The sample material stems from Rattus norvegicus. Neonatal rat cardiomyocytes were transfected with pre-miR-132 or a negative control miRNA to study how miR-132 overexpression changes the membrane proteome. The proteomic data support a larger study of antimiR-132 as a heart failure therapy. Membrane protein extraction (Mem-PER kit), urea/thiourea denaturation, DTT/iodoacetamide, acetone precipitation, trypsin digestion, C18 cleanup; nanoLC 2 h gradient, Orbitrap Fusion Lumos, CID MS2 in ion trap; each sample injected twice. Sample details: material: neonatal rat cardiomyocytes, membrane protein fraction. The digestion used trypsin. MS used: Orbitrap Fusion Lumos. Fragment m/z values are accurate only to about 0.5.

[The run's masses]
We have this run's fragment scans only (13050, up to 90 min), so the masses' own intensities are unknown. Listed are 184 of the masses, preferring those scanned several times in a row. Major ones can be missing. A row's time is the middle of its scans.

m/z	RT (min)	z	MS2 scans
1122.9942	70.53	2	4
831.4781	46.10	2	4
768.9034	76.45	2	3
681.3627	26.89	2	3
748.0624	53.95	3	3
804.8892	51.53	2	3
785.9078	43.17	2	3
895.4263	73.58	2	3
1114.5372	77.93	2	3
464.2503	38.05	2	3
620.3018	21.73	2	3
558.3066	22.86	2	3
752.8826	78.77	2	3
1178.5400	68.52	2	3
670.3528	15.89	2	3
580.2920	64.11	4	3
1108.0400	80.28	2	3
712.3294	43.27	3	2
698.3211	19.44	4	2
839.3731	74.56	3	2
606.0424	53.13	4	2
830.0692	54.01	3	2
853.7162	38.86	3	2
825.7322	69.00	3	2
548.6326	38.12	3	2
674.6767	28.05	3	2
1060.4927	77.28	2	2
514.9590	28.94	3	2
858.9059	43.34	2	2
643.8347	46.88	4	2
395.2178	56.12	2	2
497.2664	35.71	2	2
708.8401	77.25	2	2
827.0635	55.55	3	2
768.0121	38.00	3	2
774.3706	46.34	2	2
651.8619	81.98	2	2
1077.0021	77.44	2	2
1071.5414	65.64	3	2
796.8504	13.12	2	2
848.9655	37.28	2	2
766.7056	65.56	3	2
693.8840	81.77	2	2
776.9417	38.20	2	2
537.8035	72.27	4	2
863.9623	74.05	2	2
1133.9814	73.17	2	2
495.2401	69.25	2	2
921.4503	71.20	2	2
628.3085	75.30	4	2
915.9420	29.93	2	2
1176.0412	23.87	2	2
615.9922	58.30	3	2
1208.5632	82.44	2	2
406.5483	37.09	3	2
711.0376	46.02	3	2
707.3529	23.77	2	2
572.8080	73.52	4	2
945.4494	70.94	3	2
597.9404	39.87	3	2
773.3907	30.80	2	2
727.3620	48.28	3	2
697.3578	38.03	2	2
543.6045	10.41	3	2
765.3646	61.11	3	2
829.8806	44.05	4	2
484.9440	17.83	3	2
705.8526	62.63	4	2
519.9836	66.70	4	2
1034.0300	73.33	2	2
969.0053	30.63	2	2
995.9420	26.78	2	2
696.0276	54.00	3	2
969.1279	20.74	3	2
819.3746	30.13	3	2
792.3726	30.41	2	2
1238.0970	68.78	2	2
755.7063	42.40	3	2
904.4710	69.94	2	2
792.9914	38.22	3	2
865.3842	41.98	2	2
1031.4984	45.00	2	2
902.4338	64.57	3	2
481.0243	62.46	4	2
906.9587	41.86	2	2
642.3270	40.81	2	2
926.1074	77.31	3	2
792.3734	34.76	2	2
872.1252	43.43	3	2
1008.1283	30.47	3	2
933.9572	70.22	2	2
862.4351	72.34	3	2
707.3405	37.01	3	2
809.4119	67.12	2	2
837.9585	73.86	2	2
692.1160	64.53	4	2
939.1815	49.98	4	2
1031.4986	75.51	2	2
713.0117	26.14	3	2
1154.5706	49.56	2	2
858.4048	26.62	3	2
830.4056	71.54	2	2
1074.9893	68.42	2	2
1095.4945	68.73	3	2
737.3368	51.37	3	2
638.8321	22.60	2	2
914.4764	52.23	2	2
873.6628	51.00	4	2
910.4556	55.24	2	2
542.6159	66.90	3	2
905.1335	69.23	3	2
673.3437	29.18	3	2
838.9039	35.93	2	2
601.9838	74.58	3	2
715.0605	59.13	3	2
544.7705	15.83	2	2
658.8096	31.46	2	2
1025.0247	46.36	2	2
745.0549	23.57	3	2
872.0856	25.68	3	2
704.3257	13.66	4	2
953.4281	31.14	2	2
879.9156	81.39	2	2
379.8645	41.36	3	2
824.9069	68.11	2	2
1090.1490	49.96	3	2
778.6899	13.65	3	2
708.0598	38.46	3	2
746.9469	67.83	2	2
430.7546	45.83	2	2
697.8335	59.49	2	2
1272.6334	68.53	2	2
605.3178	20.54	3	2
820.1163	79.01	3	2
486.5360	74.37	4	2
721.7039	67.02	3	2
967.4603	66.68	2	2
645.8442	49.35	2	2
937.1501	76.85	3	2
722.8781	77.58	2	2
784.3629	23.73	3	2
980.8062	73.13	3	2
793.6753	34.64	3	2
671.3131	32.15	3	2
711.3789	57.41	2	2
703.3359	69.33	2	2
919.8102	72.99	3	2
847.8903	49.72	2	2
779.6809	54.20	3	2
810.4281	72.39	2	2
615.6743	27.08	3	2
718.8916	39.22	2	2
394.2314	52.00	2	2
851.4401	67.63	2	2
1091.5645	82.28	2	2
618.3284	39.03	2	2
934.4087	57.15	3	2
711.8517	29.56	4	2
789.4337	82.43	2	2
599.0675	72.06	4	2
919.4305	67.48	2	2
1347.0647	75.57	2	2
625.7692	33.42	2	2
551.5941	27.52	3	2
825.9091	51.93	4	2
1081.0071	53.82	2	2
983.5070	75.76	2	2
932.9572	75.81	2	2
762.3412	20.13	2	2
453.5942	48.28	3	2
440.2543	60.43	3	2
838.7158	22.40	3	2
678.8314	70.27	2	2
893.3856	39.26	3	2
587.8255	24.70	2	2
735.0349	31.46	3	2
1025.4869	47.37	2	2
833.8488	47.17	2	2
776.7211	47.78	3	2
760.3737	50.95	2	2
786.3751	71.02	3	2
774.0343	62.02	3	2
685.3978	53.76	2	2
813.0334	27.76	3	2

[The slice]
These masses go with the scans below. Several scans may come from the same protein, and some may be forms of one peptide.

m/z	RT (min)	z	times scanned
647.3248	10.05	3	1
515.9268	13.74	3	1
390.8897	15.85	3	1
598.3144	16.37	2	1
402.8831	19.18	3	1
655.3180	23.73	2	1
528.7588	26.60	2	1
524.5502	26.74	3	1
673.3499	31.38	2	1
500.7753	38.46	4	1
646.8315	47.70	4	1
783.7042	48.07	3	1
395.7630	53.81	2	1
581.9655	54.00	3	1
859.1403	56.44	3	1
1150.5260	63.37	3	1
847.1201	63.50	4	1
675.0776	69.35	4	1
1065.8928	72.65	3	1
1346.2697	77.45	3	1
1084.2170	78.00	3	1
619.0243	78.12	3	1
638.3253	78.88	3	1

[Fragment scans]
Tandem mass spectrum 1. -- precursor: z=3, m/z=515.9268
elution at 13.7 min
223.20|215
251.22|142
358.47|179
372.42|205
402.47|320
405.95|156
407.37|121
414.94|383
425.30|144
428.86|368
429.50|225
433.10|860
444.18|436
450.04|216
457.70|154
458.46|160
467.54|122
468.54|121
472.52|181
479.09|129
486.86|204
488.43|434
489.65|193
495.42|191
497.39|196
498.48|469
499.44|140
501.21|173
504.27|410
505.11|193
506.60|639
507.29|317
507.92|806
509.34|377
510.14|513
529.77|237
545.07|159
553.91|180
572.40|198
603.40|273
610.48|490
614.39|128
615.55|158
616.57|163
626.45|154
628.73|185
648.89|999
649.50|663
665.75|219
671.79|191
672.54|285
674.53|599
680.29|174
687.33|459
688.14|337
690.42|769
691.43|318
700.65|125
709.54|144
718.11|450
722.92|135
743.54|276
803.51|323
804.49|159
Identified fragments: 488.43 is y4; 603.40 is y5; 690.42 is y6; 803.51 is y7; 402.47 is y7^2; 614.39 is b5; 743.54 is b6; 428.86 is b7^2; 472.52 is b8^2; 529.77 is b9^2; 700.65 is b12^2; 497.39 is b4-H2O; 372.42 is b6^2 or a3; 510.14 is precursor-H2O^3; 691.43 is y6 isotope; 804.49 is y7 isotope
Possible peptides: {"RKDDVELSDFHGK": 0.99}
Protein: Pyruvate dehydrogenase phosphatase regulatory subunit, mitochondrial (Pdpr, A0A8I5ZQQ3)

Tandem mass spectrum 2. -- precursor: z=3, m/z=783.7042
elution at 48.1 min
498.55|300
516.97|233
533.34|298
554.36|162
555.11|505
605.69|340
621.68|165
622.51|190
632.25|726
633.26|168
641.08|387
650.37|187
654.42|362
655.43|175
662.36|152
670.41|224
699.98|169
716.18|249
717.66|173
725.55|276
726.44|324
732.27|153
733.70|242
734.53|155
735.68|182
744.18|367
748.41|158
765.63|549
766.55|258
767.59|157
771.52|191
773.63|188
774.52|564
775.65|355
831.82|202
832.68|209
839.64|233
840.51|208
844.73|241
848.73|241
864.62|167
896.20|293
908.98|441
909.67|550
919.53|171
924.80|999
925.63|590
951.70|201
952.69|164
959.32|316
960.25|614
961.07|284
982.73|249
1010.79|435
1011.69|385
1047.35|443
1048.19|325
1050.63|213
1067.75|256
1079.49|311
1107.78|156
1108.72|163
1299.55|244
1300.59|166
Identified fragments: 533.34 is y4; 662.36 is y5; 919.53 is y7; 1079.49 is y8; 1299.55 is y10; 650.37 is y10^2; 699.98 is y11^2; 848.73 is y14^2; 654.42 is b6; 864.62 is b8; 951.70 is b9; 1050.63 is b10; 1107.78 is b11; 554.36 is b11^2; 716.18 is b13^2; 844.73 is b15^2; 908.98 is b16^2; 982.73 is b17^2; 1047.35 is b18^2; 744.18 is b19^3; 516.97 is b10-H2O^2; 771.52 is b14-H2O^2; 655.43 is b6 isotope; 1300.59 is y10 isotope
Possible peptides: {"RGIQAQPISVGYC[Carbamidomethyl]EQEFEHT": 0.99}
Protein: Beta-hexosaminidase subunit alpha (Hexa, Q641X3)

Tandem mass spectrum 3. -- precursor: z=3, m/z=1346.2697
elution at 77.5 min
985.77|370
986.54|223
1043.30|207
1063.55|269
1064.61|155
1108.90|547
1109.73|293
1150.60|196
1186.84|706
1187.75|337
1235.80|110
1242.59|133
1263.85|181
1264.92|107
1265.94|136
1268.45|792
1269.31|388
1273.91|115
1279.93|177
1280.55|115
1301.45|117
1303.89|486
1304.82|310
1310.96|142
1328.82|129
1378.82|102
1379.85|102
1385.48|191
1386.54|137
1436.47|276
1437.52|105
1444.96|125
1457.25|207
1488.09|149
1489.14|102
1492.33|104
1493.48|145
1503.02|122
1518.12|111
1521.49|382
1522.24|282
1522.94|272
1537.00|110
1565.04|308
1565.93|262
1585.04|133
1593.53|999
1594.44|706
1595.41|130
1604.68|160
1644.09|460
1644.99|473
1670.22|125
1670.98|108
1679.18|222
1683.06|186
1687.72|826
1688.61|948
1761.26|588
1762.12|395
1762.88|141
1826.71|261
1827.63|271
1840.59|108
Identified fragments: 1063.55 is y9; 1150.60 is y10; 985.77 is y17^2; 1043.30 is y18^2; 1108.90 is y19^2; 1186.84 is y21^2; 1303.89 is y23^2; 1385.48 is y24^2; 1521.49 is y27^2; 1565.04 is y28^2; 1593.53 is y29^2; 1644.09 is y30^2; 1687.72 is y31^2; 1761.26 is y32^2; 1826.71 is y33^2; 1265.94 is b24^2; 1488.09 is b28^2; 1268.45 is b13 or y22^2; 1378.82 is y12 or b26-H2O^2; 1064.61 is y9 isotope
Possible peptides: {"LSGQMFSTGSGNTYAYGVMDSGYRQDLSPEEAYDLAR": 0.99}
Protein: Proteasome subunit beta type-8 (Psmb8, P28064)

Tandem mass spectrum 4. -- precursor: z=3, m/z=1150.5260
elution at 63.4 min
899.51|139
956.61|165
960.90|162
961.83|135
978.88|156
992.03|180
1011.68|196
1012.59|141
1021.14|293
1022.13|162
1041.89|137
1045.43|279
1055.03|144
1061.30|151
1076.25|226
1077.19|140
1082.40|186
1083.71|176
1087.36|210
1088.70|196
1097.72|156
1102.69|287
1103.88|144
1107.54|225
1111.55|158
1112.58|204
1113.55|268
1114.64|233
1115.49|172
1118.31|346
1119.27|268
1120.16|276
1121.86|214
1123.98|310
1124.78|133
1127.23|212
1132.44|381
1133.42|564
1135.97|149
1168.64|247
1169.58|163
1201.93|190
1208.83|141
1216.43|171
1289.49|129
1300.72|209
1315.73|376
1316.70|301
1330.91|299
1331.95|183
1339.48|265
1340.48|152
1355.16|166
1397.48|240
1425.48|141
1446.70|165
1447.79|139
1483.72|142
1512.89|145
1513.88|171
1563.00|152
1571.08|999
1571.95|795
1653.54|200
Identified fragments: 899.51 is y7; 1111.55 is y9; 1168.64 is y10; 1315.73 is y11; 1446.70 is y12; 1011.68 is y17^2; 1133.42 is y19^2; 1201.93 is y20^2; 1339.48 is y22^2; 1300.72 is b11; 1571.08 is b27^2; 1169.58 is y10 isotope; 1316.70 is y11 isotope; 1447.79 is y12 isotope
Possible peptides: {"TSELNLDQFHDKTPYTIMFGPDKC[Carbamidomethyl]GEDYK": 0.99}
Protein: Calnexin (Canx, P35565)

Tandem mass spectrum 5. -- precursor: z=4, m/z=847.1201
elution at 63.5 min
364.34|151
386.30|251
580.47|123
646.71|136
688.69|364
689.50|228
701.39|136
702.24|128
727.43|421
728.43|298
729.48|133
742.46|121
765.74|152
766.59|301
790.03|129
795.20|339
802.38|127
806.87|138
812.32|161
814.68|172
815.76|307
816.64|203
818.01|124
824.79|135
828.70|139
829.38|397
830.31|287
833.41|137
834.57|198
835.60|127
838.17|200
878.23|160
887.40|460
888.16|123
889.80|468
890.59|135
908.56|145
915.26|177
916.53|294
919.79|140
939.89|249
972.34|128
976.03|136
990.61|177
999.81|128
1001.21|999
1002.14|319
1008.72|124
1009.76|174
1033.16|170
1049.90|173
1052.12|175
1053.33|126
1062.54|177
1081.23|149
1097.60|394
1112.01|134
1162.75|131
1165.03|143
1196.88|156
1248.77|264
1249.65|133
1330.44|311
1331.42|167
Identified fragments: 386.30 is y3; 727.43 is y6; 364.34 is y6^2; 1062.54 is y9; 795.20 is b12^2; 1081.23 is b18^2; 1162.75 is b19^2; 1248.77 is b21^2; 1330.44 is b22^2; 887.40 is b22^3; 1001.21 is b25^3
Possible peptides: {"KYNMRVEDYEPYPDDGMGYGDYPMLPNR": 0.90}
Protein: NADH dehydrogenase [ubiquinone] 1 beta subcomplex subunit 8, mitochondrial (Ndufb8, B2RYS8)

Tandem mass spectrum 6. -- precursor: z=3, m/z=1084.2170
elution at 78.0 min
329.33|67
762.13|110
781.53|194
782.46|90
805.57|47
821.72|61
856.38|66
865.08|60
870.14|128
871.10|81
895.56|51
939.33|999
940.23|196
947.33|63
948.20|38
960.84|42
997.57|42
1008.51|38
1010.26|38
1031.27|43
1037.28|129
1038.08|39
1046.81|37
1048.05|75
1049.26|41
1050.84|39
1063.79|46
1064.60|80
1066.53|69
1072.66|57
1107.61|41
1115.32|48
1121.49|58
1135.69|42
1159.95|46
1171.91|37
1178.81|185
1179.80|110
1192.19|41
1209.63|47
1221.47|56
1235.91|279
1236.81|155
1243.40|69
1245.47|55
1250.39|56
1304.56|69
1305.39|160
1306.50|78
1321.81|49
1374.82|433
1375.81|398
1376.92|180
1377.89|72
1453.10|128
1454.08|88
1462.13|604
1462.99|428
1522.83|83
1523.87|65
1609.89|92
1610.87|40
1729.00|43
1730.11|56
Identified fragments: 329.33 is y3; 781.53 is y8; 1209.63 is y11; 1522.83 is y14; 762.13 is y14^2; 1609.89 is y15; 805.57 is y15^2; 939.33 is y18^2; 1037.28 is y20^2; 1072.66 is y21^2; 1243.40 is y24^2; 895.56 is b7; 1107.61 is b9; 1374.82 is b12; 821.72 is b15^2; 1729.00 is b16; 865.08 is b16^2; 1171.91 is b21^2; 1235.91 is b22^2; 1462.13 is b27^2; 1063.79 is y21-H2O^2; 1453.10 is b27-H2O^2; 1178.81 is y23^2 or b10; 782.46 is y8 isotope; 1375.81 is b12 isotope; 1523.87 is y14 isotope; 1610.87 is y15 isotope; 1730.11 is b16 isotope
Possible peptides: {"VYSLFREPDAPVPGLSPSEWNQPGQGIPGR": 0.90}
Protein: Latent-transforming growth factor beta-binding protein 2 (Ltbp2, O35806)

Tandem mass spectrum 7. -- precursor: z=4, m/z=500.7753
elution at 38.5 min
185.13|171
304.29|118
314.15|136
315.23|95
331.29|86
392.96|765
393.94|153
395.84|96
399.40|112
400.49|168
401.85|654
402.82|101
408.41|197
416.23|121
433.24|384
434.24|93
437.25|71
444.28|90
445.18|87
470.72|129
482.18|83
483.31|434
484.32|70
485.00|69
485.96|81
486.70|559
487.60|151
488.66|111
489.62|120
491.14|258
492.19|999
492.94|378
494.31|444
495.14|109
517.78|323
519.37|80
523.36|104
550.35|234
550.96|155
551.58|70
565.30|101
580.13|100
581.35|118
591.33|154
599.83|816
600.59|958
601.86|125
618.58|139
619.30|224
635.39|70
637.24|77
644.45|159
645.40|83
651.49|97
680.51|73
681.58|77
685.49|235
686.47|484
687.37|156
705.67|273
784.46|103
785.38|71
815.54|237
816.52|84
Identified fragments: 304.29 is y2; 433.24 is y3; 591.33 is y5; 401.85 is y7^2; 519.37 is b4; 550.35 is b9^2; 599.83 is b10^2; 705.67 is b12^2; 416.23 is y3-NH3; 485.00 is b8-H2O^2; 784.46 is b14^2 or y7-H2O; 434.24 is y3 isotope
Possible peptides: {"KYKVPQLEIVPNSAEER": 0.90}
Protein: Alpha-S1-casein (CSN1S1, P02662, Bos taurus), a common contaminant

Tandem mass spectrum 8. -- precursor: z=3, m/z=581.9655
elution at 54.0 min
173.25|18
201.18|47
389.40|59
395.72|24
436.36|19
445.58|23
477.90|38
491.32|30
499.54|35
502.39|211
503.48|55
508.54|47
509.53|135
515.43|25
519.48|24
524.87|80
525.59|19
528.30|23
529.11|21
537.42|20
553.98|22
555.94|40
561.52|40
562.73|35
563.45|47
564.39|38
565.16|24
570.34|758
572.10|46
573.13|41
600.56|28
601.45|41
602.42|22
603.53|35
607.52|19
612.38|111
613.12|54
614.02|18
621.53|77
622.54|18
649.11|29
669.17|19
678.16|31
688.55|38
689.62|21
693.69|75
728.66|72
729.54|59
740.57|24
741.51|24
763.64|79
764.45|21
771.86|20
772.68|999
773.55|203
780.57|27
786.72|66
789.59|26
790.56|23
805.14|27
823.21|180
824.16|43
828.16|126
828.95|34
Identified fragments: 502.39 is y4; 570.34 is b7; 503.48 is y4 isotope
Possible peptides: {"LPSGSGAASPTTGSAVDIR": 0.80}
Protein: AHNAK nucleoprotein (Ahnak, A0ABK0LFP9), if the peptide is right

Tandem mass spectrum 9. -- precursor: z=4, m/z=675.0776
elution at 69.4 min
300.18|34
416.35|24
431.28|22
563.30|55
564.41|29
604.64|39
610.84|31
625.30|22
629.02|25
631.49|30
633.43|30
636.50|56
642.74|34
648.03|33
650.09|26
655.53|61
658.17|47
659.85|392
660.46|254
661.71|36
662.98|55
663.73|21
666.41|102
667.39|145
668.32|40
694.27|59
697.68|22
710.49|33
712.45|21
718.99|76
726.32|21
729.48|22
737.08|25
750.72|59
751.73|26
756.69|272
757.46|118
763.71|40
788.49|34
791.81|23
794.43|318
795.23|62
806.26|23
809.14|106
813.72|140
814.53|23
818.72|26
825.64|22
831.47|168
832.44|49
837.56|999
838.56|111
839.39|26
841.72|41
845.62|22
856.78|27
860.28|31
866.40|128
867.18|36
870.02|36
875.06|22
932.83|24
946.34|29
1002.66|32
Identified fragments: 563.30 is y5; 694.27 is y6; 794.43 is y20^3; 837.56 is y21^3; 866.40 is y22^3; 431.28 is b4; 658.17 is b6; 813.72 is b14^2
Possible peptides: {"TSELNLDQFHDKTPYTIMFGPDK": 0.99}
Protein: Calnexin (Canx, P35565)

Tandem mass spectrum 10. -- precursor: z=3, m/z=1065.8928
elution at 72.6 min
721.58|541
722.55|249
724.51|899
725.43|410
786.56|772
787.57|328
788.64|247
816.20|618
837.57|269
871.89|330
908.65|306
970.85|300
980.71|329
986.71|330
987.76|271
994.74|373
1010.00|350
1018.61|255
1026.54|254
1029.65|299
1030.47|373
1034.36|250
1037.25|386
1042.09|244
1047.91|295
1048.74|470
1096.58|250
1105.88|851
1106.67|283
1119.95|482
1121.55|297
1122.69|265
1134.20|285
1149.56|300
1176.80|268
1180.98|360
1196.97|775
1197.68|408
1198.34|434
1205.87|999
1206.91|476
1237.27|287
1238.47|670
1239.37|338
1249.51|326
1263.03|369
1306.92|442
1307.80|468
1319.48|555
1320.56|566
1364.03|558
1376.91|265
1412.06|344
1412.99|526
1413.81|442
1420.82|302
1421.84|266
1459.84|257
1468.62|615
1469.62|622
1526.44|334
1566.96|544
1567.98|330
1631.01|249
Identified fragments: 786.56 is y7; 986.71 is y9; 1238.47 is y24^2; 1469.62 is y29^2; 721.58 is b7; 1105.88 is b22^2; 1149.56 is b23^2; 1205.87 is b24^2; 1263.03 is b25^2; 1319.48 is b26^2; 1412.06 is b28^2; 1468.62 is b29^2; 1096.58 is b22-H2O^2; 722.55 is b7 isotope; 787.57 is y7 isotope
Possible peptides: {"RTVPPAVPGVTFLSGGQSEEEASINLNAINK": 0.90}
Protein: Fructose-bisphosphate aldolase A (Aldoa, P05065)

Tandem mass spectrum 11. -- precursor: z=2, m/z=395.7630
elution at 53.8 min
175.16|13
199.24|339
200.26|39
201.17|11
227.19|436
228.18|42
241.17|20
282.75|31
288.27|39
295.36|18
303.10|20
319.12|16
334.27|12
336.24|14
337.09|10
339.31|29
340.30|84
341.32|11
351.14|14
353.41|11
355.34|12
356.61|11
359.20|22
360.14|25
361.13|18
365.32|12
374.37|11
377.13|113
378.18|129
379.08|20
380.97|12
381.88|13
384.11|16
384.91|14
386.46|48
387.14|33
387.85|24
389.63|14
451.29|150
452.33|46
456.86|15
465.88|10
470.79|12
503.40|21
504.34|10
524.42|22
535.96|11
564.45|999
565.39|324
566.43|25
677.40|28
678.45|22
Identified fragments: no ion series assigned
Possible peptides: unassigned

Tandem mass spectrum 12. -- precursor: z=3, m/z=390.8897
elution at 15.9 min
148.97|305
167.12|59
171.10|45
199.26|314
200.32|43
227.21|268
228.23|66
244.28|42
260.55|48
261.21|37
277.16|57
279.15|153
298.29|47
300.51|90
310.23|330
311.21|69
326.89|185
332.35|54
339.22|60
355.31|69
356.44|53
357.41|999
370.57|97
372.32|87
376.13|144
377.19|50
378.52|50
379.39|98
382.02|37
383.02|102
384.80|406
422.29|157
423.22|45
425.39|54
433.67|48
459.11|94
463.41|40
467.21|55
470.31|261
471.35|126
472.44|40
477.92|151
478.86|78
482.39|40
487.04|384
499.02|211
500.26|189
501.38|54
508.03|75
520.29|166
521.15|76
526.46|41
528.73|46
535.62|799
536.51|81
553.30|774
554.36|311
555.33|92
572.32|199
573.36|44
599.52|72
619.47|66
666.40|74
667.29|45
Identified fragments: 244.28 is y2; 372.32 is y3; 599.52 is y5; 300.51 is y5^2; 422.29 is y7^2; 487.04 is y8^2; 535.62 is y9^2; 199.26 is b2; 459.11 is b4; 572.32 is b5; 227.21 is y2-NH3; 477.92 is y8-H2O^2; 171.10 is a2; 384.80 is precursor-H2O^3; 573.36 is b5 isotope
Possible peptides: {"TPEMIVQKPK": 0.99}
Protein: AHNAK nucleoprotein (Ahnak, A0ABK0LFP9)

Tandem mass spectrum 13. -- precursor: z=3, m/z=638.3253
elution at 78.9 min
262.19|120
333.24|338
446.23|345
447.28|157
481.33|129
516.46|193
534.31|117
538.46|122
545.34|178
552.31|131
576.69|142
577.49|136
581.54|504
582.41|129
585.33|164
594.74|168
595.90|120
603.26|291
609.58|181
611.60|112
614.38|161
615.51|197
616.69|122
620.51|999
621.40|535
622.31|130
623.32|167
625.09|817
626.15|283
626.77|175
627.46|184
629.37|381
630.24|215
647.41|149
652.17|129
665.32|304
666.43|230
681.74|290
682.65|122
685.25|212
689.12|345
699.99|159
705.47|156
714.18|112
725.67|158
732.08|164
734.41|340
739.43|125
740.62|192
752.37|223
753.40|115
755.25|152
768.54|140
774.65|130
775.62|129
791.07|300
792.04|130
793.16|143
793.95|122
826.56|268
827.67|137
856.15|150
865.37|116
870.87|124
Identified fragments: 262.19 is y2; 333.24 is y3; 446.23 is y4; 545.34 is y5; 705.47 is y6; 481.33 is y9^2; 581.54 is y11^2; 625.09 is y12^2; 856.15 is y16^2; 552.31 is b5; 665.32 is b6; 752.37 is b7; 791.07 is b15^2; 826.56 is b16^2; 734.41 is b14^2 or b7-H2O; 753.40 is b7 isotope
Possible peptides: {"AMTTFLSSLGAQC[Carbamidomethyl]VIASR": 0.99}
Protein: 2,4-dienoyl-CoA reductase [(3E)-enoyl-CoA-producing], mitochondrial (Decr1, Q64591)

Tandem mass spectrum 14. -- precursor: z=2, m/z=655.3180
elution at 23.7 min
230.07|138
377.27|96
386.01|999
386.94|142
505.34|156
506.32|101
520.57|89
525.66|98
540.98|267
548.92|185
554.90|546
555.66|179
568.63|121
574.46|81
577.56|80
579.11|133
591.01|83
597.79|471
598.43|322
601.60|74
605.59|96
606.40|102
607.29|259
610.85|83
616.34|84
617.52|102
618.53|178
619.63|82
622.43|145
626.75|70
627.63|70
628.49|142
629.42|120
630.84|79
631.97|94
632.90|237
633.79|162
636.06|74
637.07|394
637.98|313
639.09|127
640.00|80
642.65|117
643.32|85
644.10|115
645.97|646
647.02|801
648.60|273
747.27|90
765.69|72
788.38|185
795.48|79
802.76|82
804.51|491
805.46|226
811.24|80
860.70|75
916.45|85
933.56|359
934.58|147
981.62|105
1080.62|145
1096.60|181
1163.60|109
Identified fragments: 804.51 is y7; 933.56 is y8; 1080.62 is y9; 540.98 is y9^2; 230.07 is b2; 377.27 is b3; 1163.60 is b10; 916.45 is y8-NH3; 645.97 is precursor-H2O^2; 805.46 is y7 isotope; 934.58 is y8 isotope
Possible peptides: {"KTM[Oxidation]ENVESLDK": 0.85}
Protein: Paired amphipathic helix protein Sin3a (Sin3a, D3ZBP2)

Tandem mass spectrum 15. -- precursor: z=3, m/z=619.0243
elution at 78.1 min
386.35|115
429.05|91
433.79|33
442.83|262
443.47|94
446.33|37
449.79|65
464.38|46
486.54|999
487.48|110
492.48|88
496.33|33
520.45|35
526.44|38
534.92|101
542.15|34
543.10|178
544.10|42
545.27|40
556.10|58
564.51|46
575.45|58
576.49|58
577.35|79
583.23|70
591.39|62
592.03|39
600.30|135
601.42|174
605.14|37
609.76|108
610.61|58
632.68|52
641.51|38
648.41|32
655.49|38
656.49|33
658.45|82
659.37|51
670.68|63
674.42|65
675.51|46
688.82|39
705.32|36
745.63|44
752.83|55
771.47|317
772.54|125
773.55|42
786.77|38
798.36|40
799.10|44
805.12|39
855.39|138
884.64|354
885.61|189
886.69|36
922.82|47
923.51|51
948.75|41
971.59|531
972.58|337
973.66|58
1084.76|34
Identified fragments: 575.45 is y4; 674.42 is y5; 745.63 is y6; 971.59 is y8; 486.54 is y8^2; 1084.76 is y9; 543.10 is y9^2; 658.45 is b6; 771.47 is b7; 386.35 is b7^2; 884.64 is b8; 442.83 is b8^2; 855.39 is b15^2; 772.54 is b7 isotope; 885.61 is b8 isotope; 972.58 is y8 isotope
Possible peptides: {"TKTDVIILPEAVEWIK": 0.99}
Protein: Endoplasmic reticulum aminopeptidase 1 (Erap1, Q9JJ22)

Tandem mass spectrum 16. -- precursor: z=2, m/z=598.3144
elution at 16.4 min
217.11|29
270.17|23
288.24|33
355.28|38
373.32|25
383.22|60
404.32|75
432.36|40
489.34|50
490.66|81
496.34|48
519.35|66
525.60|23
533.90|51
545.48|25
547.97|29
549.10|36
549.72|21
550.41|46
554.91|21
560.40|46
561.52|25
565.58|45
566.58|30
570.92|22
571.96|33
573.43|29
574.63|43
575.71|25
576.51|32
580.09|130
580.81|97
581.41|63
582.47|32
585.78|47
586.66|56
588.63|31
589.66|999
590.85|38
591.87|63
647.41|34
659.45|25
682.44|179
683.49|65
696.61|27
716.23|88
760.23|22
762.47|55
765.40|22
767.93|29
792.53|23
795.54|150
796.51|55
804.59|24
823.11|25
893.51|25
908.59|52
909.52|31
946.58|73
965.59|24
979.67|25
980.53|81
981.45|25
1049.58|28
Identified fragments: 404.32 is y3; 519.35 is y4; 682.44 is y5; 795.54 is y6; 908.59 is y7; 979.67 is y8; 490.66 is y8^2; 217.11 is b2; 288.24 is b3; 792.53 is b7; 270.17 is b3-H2O; 383.22 is b4-H2O; 496.34 is b5-H2O; 659.45 is b6-H2O; 373.32 is a4; 589.66 is precursor-H2O^2; 683.49 is y5 isotope; 796.51 is y6 isotope; 909.52 is y7 isotope
Possible peptides: {"ESALLYDKEK": 0.99}
Protein: Endoplasmic reticulum aminopeptidase 1 (Erap1, Q9JJ22)

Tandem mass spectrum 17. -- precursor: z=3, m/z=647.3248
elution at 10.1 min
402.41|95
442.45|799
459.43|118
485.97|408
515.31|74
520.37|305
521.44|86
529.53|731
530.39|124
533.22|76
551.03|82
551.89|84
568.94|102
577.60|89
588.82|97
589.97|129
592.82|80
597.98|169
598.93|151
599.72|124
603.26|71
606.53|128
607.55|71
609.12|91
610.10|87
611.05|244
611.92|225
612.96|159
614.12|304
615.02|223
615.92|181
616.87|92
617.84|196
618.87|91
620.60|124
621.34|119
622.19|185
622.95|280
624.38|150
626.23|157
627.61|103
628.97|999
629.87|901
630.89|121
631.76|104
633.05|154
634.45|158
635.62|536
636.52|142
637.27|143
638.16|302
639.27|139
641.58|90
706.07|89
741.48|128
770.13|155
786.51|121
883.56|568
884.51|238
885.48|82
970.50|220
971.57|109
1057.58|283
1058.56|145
Identified fragments: 402.41 is y4; 459.43 is y5; 786.51 is y9; 883.56 is y10; 442.45 is y10^2; 622.19 is y15^2; 1057.58 is b12; 529.53 is b12^2; 606.53 is b14^2; 706.07 is b16^2; 741.48 is b17^2; 770.13 is b18^2; 520.37 is b12-H2O^2; 485.97 is y11^2 or b11^2; 970.50 is y11 or b11; 884.51 is y10 isotope; 1058.56 is b12 isotope
Possible peptides: {"AQGRGEVGSGASPGAQAGPSAK": 0.99}
Protein: Ubiquitin carboxyl-terminal hydrolase 19 (Usp19, Q6J1Y9)

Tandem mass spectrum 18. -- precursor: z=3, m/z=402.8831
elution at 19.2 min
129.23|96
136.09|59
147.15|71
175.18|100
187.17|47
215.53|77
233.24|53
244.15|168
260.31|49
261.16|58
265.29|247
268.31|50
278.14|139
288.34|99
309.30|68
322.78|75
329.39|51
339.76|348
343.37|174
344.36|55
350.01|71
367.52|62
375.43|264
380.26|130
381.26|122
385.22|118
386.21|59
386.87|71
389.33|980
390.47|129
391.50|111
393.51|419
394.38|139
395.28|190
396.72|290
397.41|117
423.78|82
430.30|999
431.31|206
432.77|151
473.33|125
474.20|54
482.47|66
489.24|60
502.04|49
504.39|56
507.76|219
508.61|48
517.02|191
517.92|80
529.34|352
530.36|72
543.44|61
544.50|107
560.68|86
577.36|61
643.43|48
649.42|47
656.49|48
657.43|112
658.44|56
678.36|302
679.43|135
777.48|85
Identified fragments: 147.15 is y1; 244.15 is y2; 343.37 is y3; 430.30 is y4; 529.34 is y5; 265.29 is y5^2; 322.78 is y6^2; 504.39 is y9^2; 678.36 is b6; 339.76 is b6^2; 777.48 is b7; 389.33 is b7^2; 432.77 is b8^2; 482.47 is b9^2; 395.28 is y7-H2O^2; 380.26 is b7-H2O^2; 423.78 is b8-H2O^2; 473.33 is b9-H2O^2; 136.09 is immonium Y; 431.31 is y4 isotope; 530.36 is y5 isotope; 679.43 is b6 isotope
Possible peptides: {"AKAEYDVSVPK": 0.99}
Protein: AHNAK nucleoprotein (Ahnak, A0ABK0LFP9)

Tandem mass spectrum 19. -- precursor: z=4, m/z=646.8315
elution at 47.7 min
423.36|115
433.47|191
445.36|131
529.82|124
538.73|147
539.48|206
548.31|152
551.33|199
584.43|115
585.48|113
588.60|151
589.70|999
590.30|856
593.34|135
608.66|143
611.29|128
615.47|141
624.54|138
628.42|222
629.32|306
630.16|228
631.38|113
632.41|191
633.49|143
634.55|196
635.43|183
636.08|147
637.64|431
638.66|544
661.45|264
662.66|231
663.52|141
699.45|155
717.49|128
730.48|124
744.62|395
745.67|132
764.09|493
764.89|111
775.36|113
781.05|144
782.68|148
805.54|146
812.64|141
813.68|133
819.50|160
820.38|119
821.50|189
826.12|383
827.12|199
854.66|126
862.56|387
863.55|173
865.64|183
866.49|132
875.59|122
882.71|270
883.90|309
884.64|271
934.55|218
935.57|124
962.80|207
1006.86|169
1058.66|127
Identified fragments: 445.36 is y4; 775.36 is y7; 862.56 is y8; 1058.66 is y10; 529.82 is y10^2; 744.62 is y13^2; 826.12 is y14^2; 882.71 is y15^2; 962.80 is y16^2; 548.31 is b4; 661.45 is b5; 821.50 is b6; 934.55 is b7; 699.45 is b10^2; 764.09 is b11^2; 812.64 is b12^2; 1006.86 is b16^2; 863.55 is y8 isotope; 935.57 is b7 isotope
Possible peptides: {"RYDLLC[Carbamidomethyl]LYYHEPVSSDKVAQK": 0.90}
Protein: Calsequestrin-2 (Casq2, P51868)

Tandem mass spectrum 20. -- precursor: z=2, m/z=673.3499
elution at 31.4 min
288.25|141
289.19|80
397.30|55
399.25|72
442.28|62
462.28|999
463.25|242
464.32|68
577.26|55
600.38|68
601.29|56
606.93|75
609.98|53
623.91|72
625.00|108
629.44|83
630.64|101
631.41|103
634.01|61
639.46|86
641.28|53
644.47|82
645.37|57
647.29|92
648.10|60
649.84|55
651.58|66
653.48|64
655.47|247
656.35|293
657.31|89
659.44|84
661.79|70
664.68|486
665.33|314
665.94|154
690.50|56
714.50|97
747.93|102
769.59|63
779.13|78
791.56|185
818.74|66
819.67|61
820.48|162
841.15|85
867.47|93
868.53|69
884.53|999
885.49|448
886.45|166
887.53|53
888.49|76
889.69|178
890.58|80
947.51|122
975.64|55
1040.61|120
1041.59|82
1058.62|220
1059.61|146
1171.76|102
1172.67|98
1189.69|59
Identified fragments: 462.28 is y4; 577.26 is y5; 690.50 is y6; 947.51 is y8; 1189.69 is y10; 399.25 is b3; 656.35 is b5; 769.59 is b6; 884.53 is b7; 1040.61 is b9; 288.25 is y2-H2O; 1058.62 is y9-H2O; 639.46 is b5-NH3; 867.47 is b7-NH3; 664.68 is precursor-H2O^2; 665.33 is precursor-NH3^2; 463.25 is y4 isotope; 657.31 is b5 isotope; 885.49 is b7 isotope; 1041.59 is b9 isotope; 1059.61 is y9-H2O isotope
Possible peptides: {"RLEQEIDGVMR": 0.99}
Protein: Voltage-dependent calcium channel subunit alpha-2/delta-2 (Cacna2d2, Q8CFG6)

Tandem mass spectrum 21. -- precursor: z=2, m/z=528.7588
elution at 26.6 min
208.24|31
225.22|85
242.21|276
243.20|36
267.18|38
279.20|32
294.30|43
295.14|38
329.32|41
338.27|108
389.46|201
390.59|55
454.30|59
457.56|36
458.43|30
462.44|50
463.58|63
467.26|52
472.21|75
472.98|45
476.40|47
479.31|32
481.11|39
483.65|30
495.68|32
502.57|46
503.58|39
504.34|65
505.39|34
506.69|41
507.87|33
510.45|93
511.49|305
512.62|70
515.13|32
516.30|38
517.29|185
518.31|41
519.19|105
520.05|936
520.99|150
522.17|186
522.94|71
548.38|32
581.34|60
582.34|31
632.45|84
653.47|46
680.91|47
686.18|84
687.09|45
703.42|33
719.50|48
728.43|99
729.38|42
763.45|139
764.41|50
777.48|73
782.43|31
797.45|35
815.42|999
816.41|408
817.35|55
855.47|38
Identified fragments: 338.27 is y2; 467.26 is y3; 581.34 is y4; 728.43 is y5; 815.42 is y6; 242.21 is b2; 329.32 is b3; 476.40 is b4; 719.50 is b6; 797.45 is y6-H2O; 225.22 is b2-NH3; 520.05 is precursor-H2O^2; 729.38 is y5 isotope; 816.41 is y6 isotope
Possible peptides: {"LQSFNEYR": 0.99}
Protein: Prostaglandin G/H synthase 1 (Ptgs1, Q63921)

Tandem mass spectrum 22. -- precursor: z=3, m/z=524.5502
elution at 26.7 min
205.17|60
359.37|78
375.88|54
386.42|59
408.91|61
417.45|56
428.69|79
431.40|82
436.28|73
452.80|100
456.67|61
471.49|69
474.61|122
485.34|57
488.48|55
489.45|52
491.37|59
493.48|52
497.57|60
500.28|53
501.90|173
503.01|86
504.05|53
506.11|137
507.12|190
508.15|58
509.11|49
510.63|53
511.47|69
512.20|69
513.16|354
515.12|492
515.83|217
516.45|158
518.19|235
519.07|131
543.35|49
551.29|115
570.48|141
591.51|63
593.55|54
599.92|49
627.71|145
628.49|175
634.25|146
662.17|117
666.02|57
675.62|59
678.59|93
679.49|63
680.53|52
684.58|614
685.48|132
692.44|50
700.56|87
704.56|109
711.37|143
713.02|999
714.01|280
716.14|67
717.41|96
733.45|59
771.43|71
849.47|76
Identified fragments: 436.28 is y3; 551.29 is y4; 711.37 is y5; 501.90 is y7^2; 627.71 is y9^2; 684.58 is y10^2; 713.02 is y11^2; 205.17 is b2; 733.45 is b6; 431.40 is b7^2; 511.47 is b8^2; 570.48 is y8^2 or b5
Possible peptides: {"FGLDHYQC[Carbamidomethyl]DC[Carbamidomethyl]TR": 0.99}
Protein: Prostaglandin G/H synthase 1 (Ptgs1, Q63921)

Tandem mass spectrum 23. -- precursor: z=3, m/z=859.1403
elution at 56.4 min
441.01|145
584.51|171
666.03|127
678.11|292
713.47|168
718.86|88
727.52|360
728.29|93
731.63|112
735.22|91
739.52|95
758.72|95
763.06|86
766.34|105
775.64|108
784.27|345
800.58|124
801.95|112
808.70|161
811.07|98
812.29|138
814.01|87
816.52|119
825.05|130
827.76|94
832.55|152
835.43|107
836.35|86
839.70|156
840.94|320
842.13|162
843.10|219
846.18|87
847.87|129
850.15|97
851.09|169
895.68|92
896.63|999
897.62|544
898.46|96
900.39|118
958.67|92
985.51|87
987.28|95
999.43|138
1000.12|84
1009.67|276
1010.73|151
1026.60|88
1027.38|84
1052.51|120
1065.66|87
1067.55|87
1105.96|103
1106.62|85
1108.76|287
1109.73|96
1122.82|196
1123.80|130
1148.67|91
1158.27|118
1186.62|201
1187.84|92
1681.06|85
Identified fragments: 584.51 is y5; 896.63 is y8; 1009.67 is y9; 1122.82 is y10; 1026.60 is b10; 1186.62 is b11; 678.11 is b13^2; 727.52 is b14^2; 784.27 is b15^2; 840.94 is b16^2; 1010.73 is y9 isotope; 1123.80 is y10 isotope
Possible peptides: {"GVAEVLRDGEC[Carbamidomethyl]PAVIIPSKPLAQR": 0.90}
Protein: Choline transporter-like protein 2 (Slc44a2, B4F795)

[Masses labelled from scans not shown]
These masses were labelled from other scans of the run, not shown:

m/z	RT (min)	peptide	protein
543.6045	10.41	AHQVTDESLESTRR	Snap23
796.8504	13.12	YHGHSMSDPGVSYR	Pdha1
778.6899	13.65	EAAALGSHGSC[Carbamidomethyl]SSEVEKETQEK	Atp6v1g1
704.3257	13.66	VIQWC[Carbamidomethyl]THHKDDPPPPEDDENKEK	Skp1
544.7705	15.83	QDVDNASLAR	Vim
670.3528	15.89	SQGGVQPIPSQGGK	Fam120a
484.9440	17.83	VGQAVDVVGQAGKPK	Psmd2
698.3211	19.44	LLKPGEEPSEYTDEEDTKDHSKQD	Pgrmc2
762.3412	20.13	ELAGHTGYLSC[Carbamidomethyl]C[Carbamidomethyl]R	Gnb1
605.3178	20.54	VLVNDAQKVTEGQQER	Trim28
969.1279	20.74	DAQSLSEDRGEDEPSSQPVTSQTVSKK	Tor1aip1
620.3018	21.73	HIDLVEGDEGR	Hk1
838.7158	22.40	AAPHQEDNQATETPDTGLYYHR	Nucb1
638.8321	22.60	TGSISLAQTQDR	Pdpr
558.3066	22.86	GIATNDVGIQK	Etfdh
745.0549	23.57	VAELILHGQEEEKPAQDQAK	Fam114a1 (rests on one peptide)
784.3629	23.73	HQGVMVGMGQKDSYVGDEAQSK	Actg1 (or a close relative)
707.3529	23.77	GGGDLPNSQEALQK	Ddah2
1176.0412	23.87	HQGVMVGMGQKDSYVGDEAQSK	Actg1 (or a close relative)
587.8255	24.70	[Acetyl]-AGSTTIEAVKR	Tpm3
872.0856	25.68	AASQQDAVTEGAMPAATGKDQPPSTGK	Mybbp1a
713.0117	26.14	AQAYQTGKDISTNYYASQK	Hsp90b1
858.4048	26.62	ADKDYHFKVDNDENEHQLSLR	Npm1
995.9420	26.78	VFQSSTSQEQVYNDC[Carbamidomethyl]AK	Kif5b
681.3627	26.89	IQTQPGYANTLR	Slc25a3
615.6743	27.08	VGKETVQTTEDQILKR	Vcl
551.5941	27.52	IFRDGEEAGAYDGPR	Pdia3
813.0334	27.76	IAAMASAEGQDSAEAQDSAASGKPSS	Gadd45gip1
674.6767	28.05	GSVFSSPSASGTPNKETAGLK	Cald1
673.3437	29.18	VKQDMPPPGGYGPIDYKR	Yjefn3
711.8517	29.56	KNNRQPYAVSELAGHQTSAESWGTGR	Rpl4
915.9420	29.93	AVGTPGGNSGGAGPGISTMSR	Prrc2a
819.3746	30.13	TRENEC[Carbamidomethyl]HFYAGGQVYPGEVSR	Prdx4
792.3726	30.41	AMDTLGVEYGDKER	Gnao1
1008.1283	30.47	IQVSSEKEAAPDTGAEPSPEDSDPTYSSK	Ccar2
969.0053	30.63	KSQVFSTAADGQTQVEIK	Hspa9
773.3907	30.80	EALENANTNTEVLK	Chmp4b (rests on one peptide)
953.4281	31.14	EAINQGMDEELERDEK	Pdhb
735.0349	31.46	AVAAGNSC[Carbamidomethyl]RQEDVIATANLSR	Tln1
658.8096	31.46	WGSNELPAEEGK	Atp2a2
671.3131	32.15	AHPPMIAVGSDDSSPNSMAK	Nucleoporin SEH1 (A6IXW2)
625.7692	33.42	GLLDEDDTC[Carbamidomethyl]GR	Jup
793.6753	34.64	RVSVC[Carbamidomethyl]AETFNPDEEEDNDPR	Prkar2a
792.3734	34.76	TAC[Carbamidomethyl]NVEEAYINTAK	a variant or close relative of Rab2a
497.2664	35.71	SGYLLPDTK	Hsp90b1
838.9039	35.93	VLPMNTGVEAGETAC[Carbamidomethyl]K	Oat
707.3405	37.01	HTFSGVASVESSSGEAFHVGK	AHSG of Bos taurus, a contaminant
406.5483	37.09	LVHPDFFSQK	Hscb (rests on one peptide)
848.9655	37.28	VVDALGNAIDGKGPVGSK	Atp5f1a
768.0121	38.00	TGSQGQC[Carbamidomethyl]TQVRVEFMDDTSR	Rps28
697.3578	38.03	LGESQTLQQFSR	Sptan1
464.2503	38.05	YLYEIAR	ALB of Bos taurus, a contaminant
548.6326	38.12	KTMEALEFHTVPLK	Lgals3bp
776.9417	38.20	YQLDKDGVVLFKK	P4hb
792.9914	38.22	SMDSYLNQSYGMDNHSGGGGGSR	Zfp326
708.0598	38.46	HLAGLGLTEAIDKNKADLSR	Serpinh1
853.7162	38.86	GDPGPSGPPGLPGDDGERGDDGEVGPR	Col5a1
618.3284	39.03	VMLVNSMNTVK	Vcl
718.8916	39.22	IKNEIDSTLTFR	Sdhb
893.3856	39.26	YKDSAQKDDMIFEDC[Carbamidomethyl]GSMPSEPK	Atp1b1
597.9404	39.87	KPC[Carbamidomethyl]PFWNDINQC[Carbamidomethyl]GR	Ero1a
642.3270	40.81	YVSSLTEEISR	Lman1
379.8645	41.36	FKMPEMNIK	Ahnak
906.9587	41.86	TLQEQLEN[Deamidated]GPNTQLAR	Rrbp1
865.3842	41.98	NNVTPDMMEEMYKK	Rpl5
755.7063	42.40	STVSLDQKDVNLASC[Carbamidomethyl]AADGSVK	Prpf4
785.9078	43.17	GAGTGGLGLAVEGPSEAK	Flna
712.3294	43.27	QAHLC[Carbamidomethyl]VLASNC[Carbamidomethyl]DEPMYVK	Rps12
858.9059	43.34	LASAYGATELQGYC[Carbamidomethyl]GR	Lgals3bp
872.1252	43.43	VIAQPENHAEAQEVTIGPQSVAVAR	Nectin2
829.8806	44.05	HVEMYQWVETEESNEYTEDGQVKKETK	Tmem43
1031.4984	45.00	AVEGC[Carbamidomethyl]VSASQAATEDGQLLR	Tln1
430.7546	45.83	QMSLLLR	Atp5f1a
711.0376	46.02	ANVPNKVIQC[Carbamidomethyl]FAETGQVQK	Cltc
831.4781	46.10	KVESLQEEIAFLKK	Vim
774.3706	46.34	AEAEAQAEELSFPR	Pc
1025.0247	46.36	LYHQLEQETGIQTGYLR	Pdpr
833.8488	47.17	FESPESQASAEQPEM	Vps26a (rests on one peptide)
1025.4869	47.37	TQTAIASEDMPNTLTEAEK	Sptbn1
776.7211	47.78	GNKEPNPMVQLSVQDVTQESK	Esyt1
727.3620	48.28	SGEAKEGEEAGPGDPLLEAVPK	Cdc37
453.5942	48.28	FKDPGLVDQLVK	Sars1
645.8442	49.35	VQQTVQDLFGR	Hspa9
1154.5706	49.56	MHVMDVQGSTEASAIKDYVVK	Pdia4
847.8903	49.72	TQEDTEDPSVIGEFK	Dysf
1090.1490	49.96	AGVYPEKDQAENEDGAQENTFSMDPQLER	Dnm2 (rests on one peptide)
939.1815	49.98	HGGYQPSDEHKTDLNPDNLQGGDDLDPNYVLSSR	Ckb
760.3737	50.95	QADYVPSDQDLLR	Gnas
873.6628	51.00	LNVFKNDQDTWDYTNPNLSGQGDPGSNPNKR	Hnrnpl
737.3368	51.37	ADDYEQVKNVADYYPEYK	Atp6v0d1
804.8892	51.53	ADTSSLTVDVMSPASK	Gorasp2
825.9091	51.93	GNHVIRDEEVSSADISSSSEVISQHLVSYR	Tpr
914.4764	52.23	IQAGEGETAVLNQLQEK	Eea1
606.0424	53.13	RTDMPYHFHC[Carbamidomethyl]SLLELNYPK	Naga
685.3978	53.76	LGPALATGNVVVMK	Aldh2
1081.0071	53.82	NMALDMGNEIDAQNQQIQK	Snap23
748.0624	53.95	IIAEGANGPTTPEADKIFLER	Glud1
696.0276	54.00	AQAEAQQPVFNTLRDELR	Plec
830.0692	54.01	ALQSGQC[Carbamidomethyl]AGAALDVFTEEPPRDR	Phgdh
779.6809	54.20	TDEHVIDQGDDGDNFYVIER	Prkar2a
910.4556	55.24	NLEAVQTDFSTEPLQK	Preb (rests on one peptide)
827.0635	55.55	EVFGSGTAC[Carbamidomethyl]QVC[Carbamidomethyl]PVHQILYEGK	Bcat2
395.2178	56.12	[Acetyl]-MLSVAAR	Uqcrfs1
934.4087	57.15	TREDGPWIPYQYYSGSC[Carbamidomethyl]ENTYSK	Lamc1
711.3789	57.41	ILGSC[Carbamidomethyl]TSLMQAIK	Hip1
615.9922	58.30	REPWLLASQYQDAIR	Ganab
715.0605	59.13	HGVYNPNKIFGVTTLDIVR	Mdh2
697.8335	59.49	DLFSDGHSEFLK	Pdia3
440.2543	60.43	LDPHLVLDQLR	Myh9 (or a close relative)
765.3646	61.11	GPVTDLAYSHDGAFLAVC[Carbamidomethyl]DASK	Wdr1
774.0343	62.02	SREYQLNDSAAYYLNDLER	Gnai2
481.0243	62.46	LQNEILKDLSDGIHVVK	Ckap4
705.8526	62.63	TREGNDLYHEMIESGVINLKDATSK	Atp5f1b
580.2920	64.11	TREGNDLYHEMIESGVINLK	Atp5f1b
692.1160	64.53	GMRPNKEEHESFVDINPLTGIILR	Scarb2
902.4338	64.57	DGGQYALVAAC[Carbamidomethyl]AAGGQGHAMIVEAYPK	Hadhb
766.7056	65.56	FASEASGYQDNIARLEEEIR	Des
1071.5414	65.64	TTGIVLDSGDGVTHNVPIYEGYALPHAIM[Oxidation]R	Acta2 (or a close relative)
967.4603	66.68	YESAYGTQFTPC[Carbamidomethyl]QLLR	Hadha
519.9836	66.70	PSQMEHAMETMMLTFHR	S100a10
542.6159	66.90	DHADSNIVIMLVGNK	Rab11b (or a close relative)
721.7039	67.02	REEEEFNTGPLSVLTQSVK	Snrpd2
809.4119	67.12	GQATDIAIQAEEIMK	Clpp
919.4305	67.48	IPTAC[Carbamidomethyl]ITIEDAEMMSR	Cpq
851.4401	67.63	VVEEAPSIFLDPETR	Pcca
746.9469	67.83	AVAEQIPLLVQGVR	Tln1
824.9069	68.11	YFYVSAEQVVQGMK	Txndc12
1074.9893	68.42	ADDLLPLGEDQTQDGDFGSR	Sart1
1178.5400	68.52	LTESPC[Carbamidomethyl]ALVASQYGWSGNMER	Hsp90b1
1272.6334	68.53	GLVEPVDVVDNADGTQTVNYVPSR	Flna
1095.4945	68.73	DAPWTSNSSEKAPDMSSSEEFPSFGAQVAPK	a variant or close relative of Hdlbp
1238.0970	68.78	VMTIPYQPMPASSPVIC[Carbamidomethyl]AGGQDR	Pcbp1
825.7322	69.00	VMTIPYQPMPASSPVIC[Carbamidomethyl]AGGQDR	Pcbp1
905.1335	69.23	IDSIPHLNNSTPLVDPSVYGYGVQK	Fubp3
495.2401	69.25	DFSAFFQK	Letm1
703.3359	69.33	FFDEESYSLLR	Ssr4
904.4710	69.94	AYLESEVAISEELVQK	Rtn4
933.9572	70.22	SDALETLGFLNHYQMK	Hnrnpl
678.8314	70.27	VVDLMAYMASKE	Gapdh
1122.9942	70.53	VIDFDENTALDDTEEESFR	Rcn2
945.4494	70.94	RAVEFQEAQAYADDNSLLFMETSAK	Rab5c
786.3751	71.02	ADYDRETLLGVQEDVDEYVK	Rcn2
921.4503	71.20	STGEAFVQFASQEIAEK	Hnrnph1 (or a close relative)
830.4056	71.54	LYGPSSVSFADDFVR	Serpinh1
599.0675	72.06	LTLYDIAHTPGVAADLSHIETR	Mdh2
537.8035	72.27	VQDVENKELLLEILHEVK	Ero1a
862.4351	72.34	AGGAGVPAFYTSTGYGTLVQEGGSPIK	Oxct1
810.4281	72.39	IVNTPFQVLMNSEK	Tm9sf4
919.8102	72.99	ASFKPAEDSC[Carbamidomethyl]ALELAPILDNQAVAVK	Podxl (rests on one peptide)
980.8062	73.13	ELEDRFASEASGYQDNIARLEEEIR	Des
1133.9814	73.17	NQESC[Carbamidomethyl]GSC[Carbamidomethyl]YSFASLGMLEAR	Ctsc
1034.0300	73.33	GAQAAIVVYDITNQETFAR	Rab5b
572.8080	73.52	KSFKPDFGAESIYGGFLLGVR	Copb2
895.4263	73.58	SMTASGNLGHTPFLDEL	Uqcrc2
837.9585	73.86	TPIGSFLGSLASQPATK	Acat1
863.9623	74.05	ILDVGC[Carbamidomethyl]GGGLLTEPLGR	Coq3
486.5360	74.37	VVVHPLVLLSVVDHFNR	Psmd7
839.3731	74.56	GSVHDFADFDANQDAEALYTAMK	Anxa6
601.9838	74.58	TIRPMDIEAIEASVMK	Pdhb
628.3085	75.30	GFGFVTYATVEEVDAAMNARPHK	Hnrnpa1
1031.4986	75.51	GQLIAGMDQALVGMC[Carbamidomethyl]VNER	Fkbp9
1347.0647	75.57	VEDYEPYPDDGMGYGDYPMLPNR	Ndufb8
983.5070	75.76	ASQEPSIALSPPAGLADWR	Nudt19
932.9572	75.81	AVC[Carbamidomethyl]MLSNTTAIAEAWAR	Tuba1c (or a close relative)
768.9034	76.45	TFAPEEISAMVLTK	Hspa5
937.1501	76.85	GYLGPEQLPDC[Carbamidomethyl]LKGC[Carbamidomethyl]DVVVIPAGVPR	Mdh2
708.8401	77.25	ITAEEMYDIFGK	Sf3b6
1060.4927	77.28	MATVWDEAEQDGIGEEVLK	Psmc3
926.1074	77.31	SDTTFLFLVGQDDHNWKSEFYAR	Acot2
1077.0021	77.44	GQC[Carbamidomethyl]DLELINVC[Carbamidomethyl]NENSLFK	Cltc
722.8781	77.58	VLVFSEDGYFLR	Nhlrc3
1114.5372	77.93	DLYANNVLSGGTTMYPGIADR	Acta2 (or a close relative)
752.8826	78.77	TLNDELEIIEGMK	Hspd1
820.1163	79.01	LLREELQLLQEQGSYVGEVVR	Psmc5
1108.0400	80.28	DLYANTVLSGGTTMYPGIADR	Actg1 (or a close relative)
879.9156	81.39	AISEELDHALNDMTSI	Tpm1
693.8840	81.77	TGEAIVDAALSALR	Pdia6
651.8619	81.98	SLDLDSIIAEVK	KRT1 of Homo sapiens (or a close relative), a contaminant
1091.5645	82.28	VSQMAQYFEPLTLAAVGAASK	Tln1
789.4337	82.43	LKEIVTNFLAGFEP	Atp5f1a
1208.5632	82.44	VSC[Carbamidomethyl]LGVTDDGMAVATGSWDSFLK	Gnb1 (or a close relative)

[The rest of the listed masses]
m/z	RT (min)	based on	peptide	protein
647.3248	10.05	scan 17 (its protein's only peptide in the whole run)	AQGRGEVGSGASPGAQAGPSAK	Usp19 (rests on one peptide)
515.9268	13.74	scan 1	RKDDVELSDFHGK	Pdpr
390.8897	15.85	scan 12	TPEMIVQKPK	Ahnak
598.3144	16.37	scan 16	ESALLYDKEK	Erap1
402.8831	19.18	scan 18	AKAEYDVSVPK	Ahnak
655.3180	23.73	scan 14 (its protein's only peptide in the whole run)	KTM[Oxidation]ENVESLDK	Sin3a (rests on one peptide)
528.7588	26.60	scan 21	LQSFNEYR	Ptgs1
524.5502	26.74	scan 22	FGLDHYQC[Carbamidomethyl]DC[Carbamidomethyl]TR	Ptgs1
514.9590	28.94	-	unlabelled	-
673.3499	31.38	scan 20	RLEQEIDGVMR	Cacna2d2
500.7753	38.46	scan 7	KYKVPQLEIVPNSAEER	CSN1S1 of Bos taurus, a contaminant
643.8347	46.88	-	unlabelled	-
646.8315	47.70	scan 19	RYDLLC[Carbamidomethyl]LYYHEPVSSDKVAQK	Casq2
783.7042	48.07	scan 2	RGIQAQPISVGYC[Carbamidomethyl]EQEFEHT	Hexa
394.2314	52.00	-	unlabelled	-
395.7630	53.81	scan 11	unlabelled	-
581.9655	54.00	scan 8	LPSGSGAASPTTGSAVDIR (uncertain)	Ahnak, if the peptide is right
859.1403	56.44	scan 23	GVAEVLRDGEC[Carbamidomethyl]PAVIIPSKPLAQR	Slc44a2
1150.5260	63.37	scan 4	TSELNLDQFHDKTPYTIMFGPDKC[Carbamidomethyl]GEDYK	Canx
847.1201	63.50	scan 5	KYNMRVEDYEPYPDDGMGYGDYPMLPNR	Ndufb8
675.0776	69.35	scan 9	TSELNLDQFHDKTPYTIMFGPDK	Canx
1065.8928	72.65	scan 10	RTVPPAVPGVTFLSGGQSEEEASINLNAINK	Aldoa
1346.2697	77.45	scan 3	LSGQMFSTGSGNTYAYGVMDSGYRQDLSPEEAYDLAR	Psmb8
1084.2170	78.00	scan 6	VYSLFREPDAPVPGLSPSEWNQPGQGIPGR	Ltbp2
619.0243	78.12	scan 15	TKTDVIILPEAVEWIK	Erap1
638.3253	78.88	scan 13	AMTTFLSSLGAQC[Carbamidomethyl]VIASR	Decr1

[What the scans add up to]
- Scans 4 and 9: 2 peptides of Calnexin (Canx, P35565). These scans cover residues 172-200 of its 591 residues.
- Scans 12 and 18: 2 peptides of AHNAK nucleoprotein (Ahnak, A0ABK0LFP9). These scans cover residues 527-536 and 1616-1626 of its 5678 residues. Scan 8 may belong here too.
- Scans 15 and 16: 2 peptides of Endoplasmic reticulum aminopeptidase 1 (Erap1, Q9JJ22). These scans cover residues 318-327 and 573-588 of its 930 residues.
- Scans 21 and 22: 2 peptides of Prostaglandin G/H synthase 1 (Ptgs1, Q63921). These scans cover residues 52-63 and 462-469 of its 602 residues.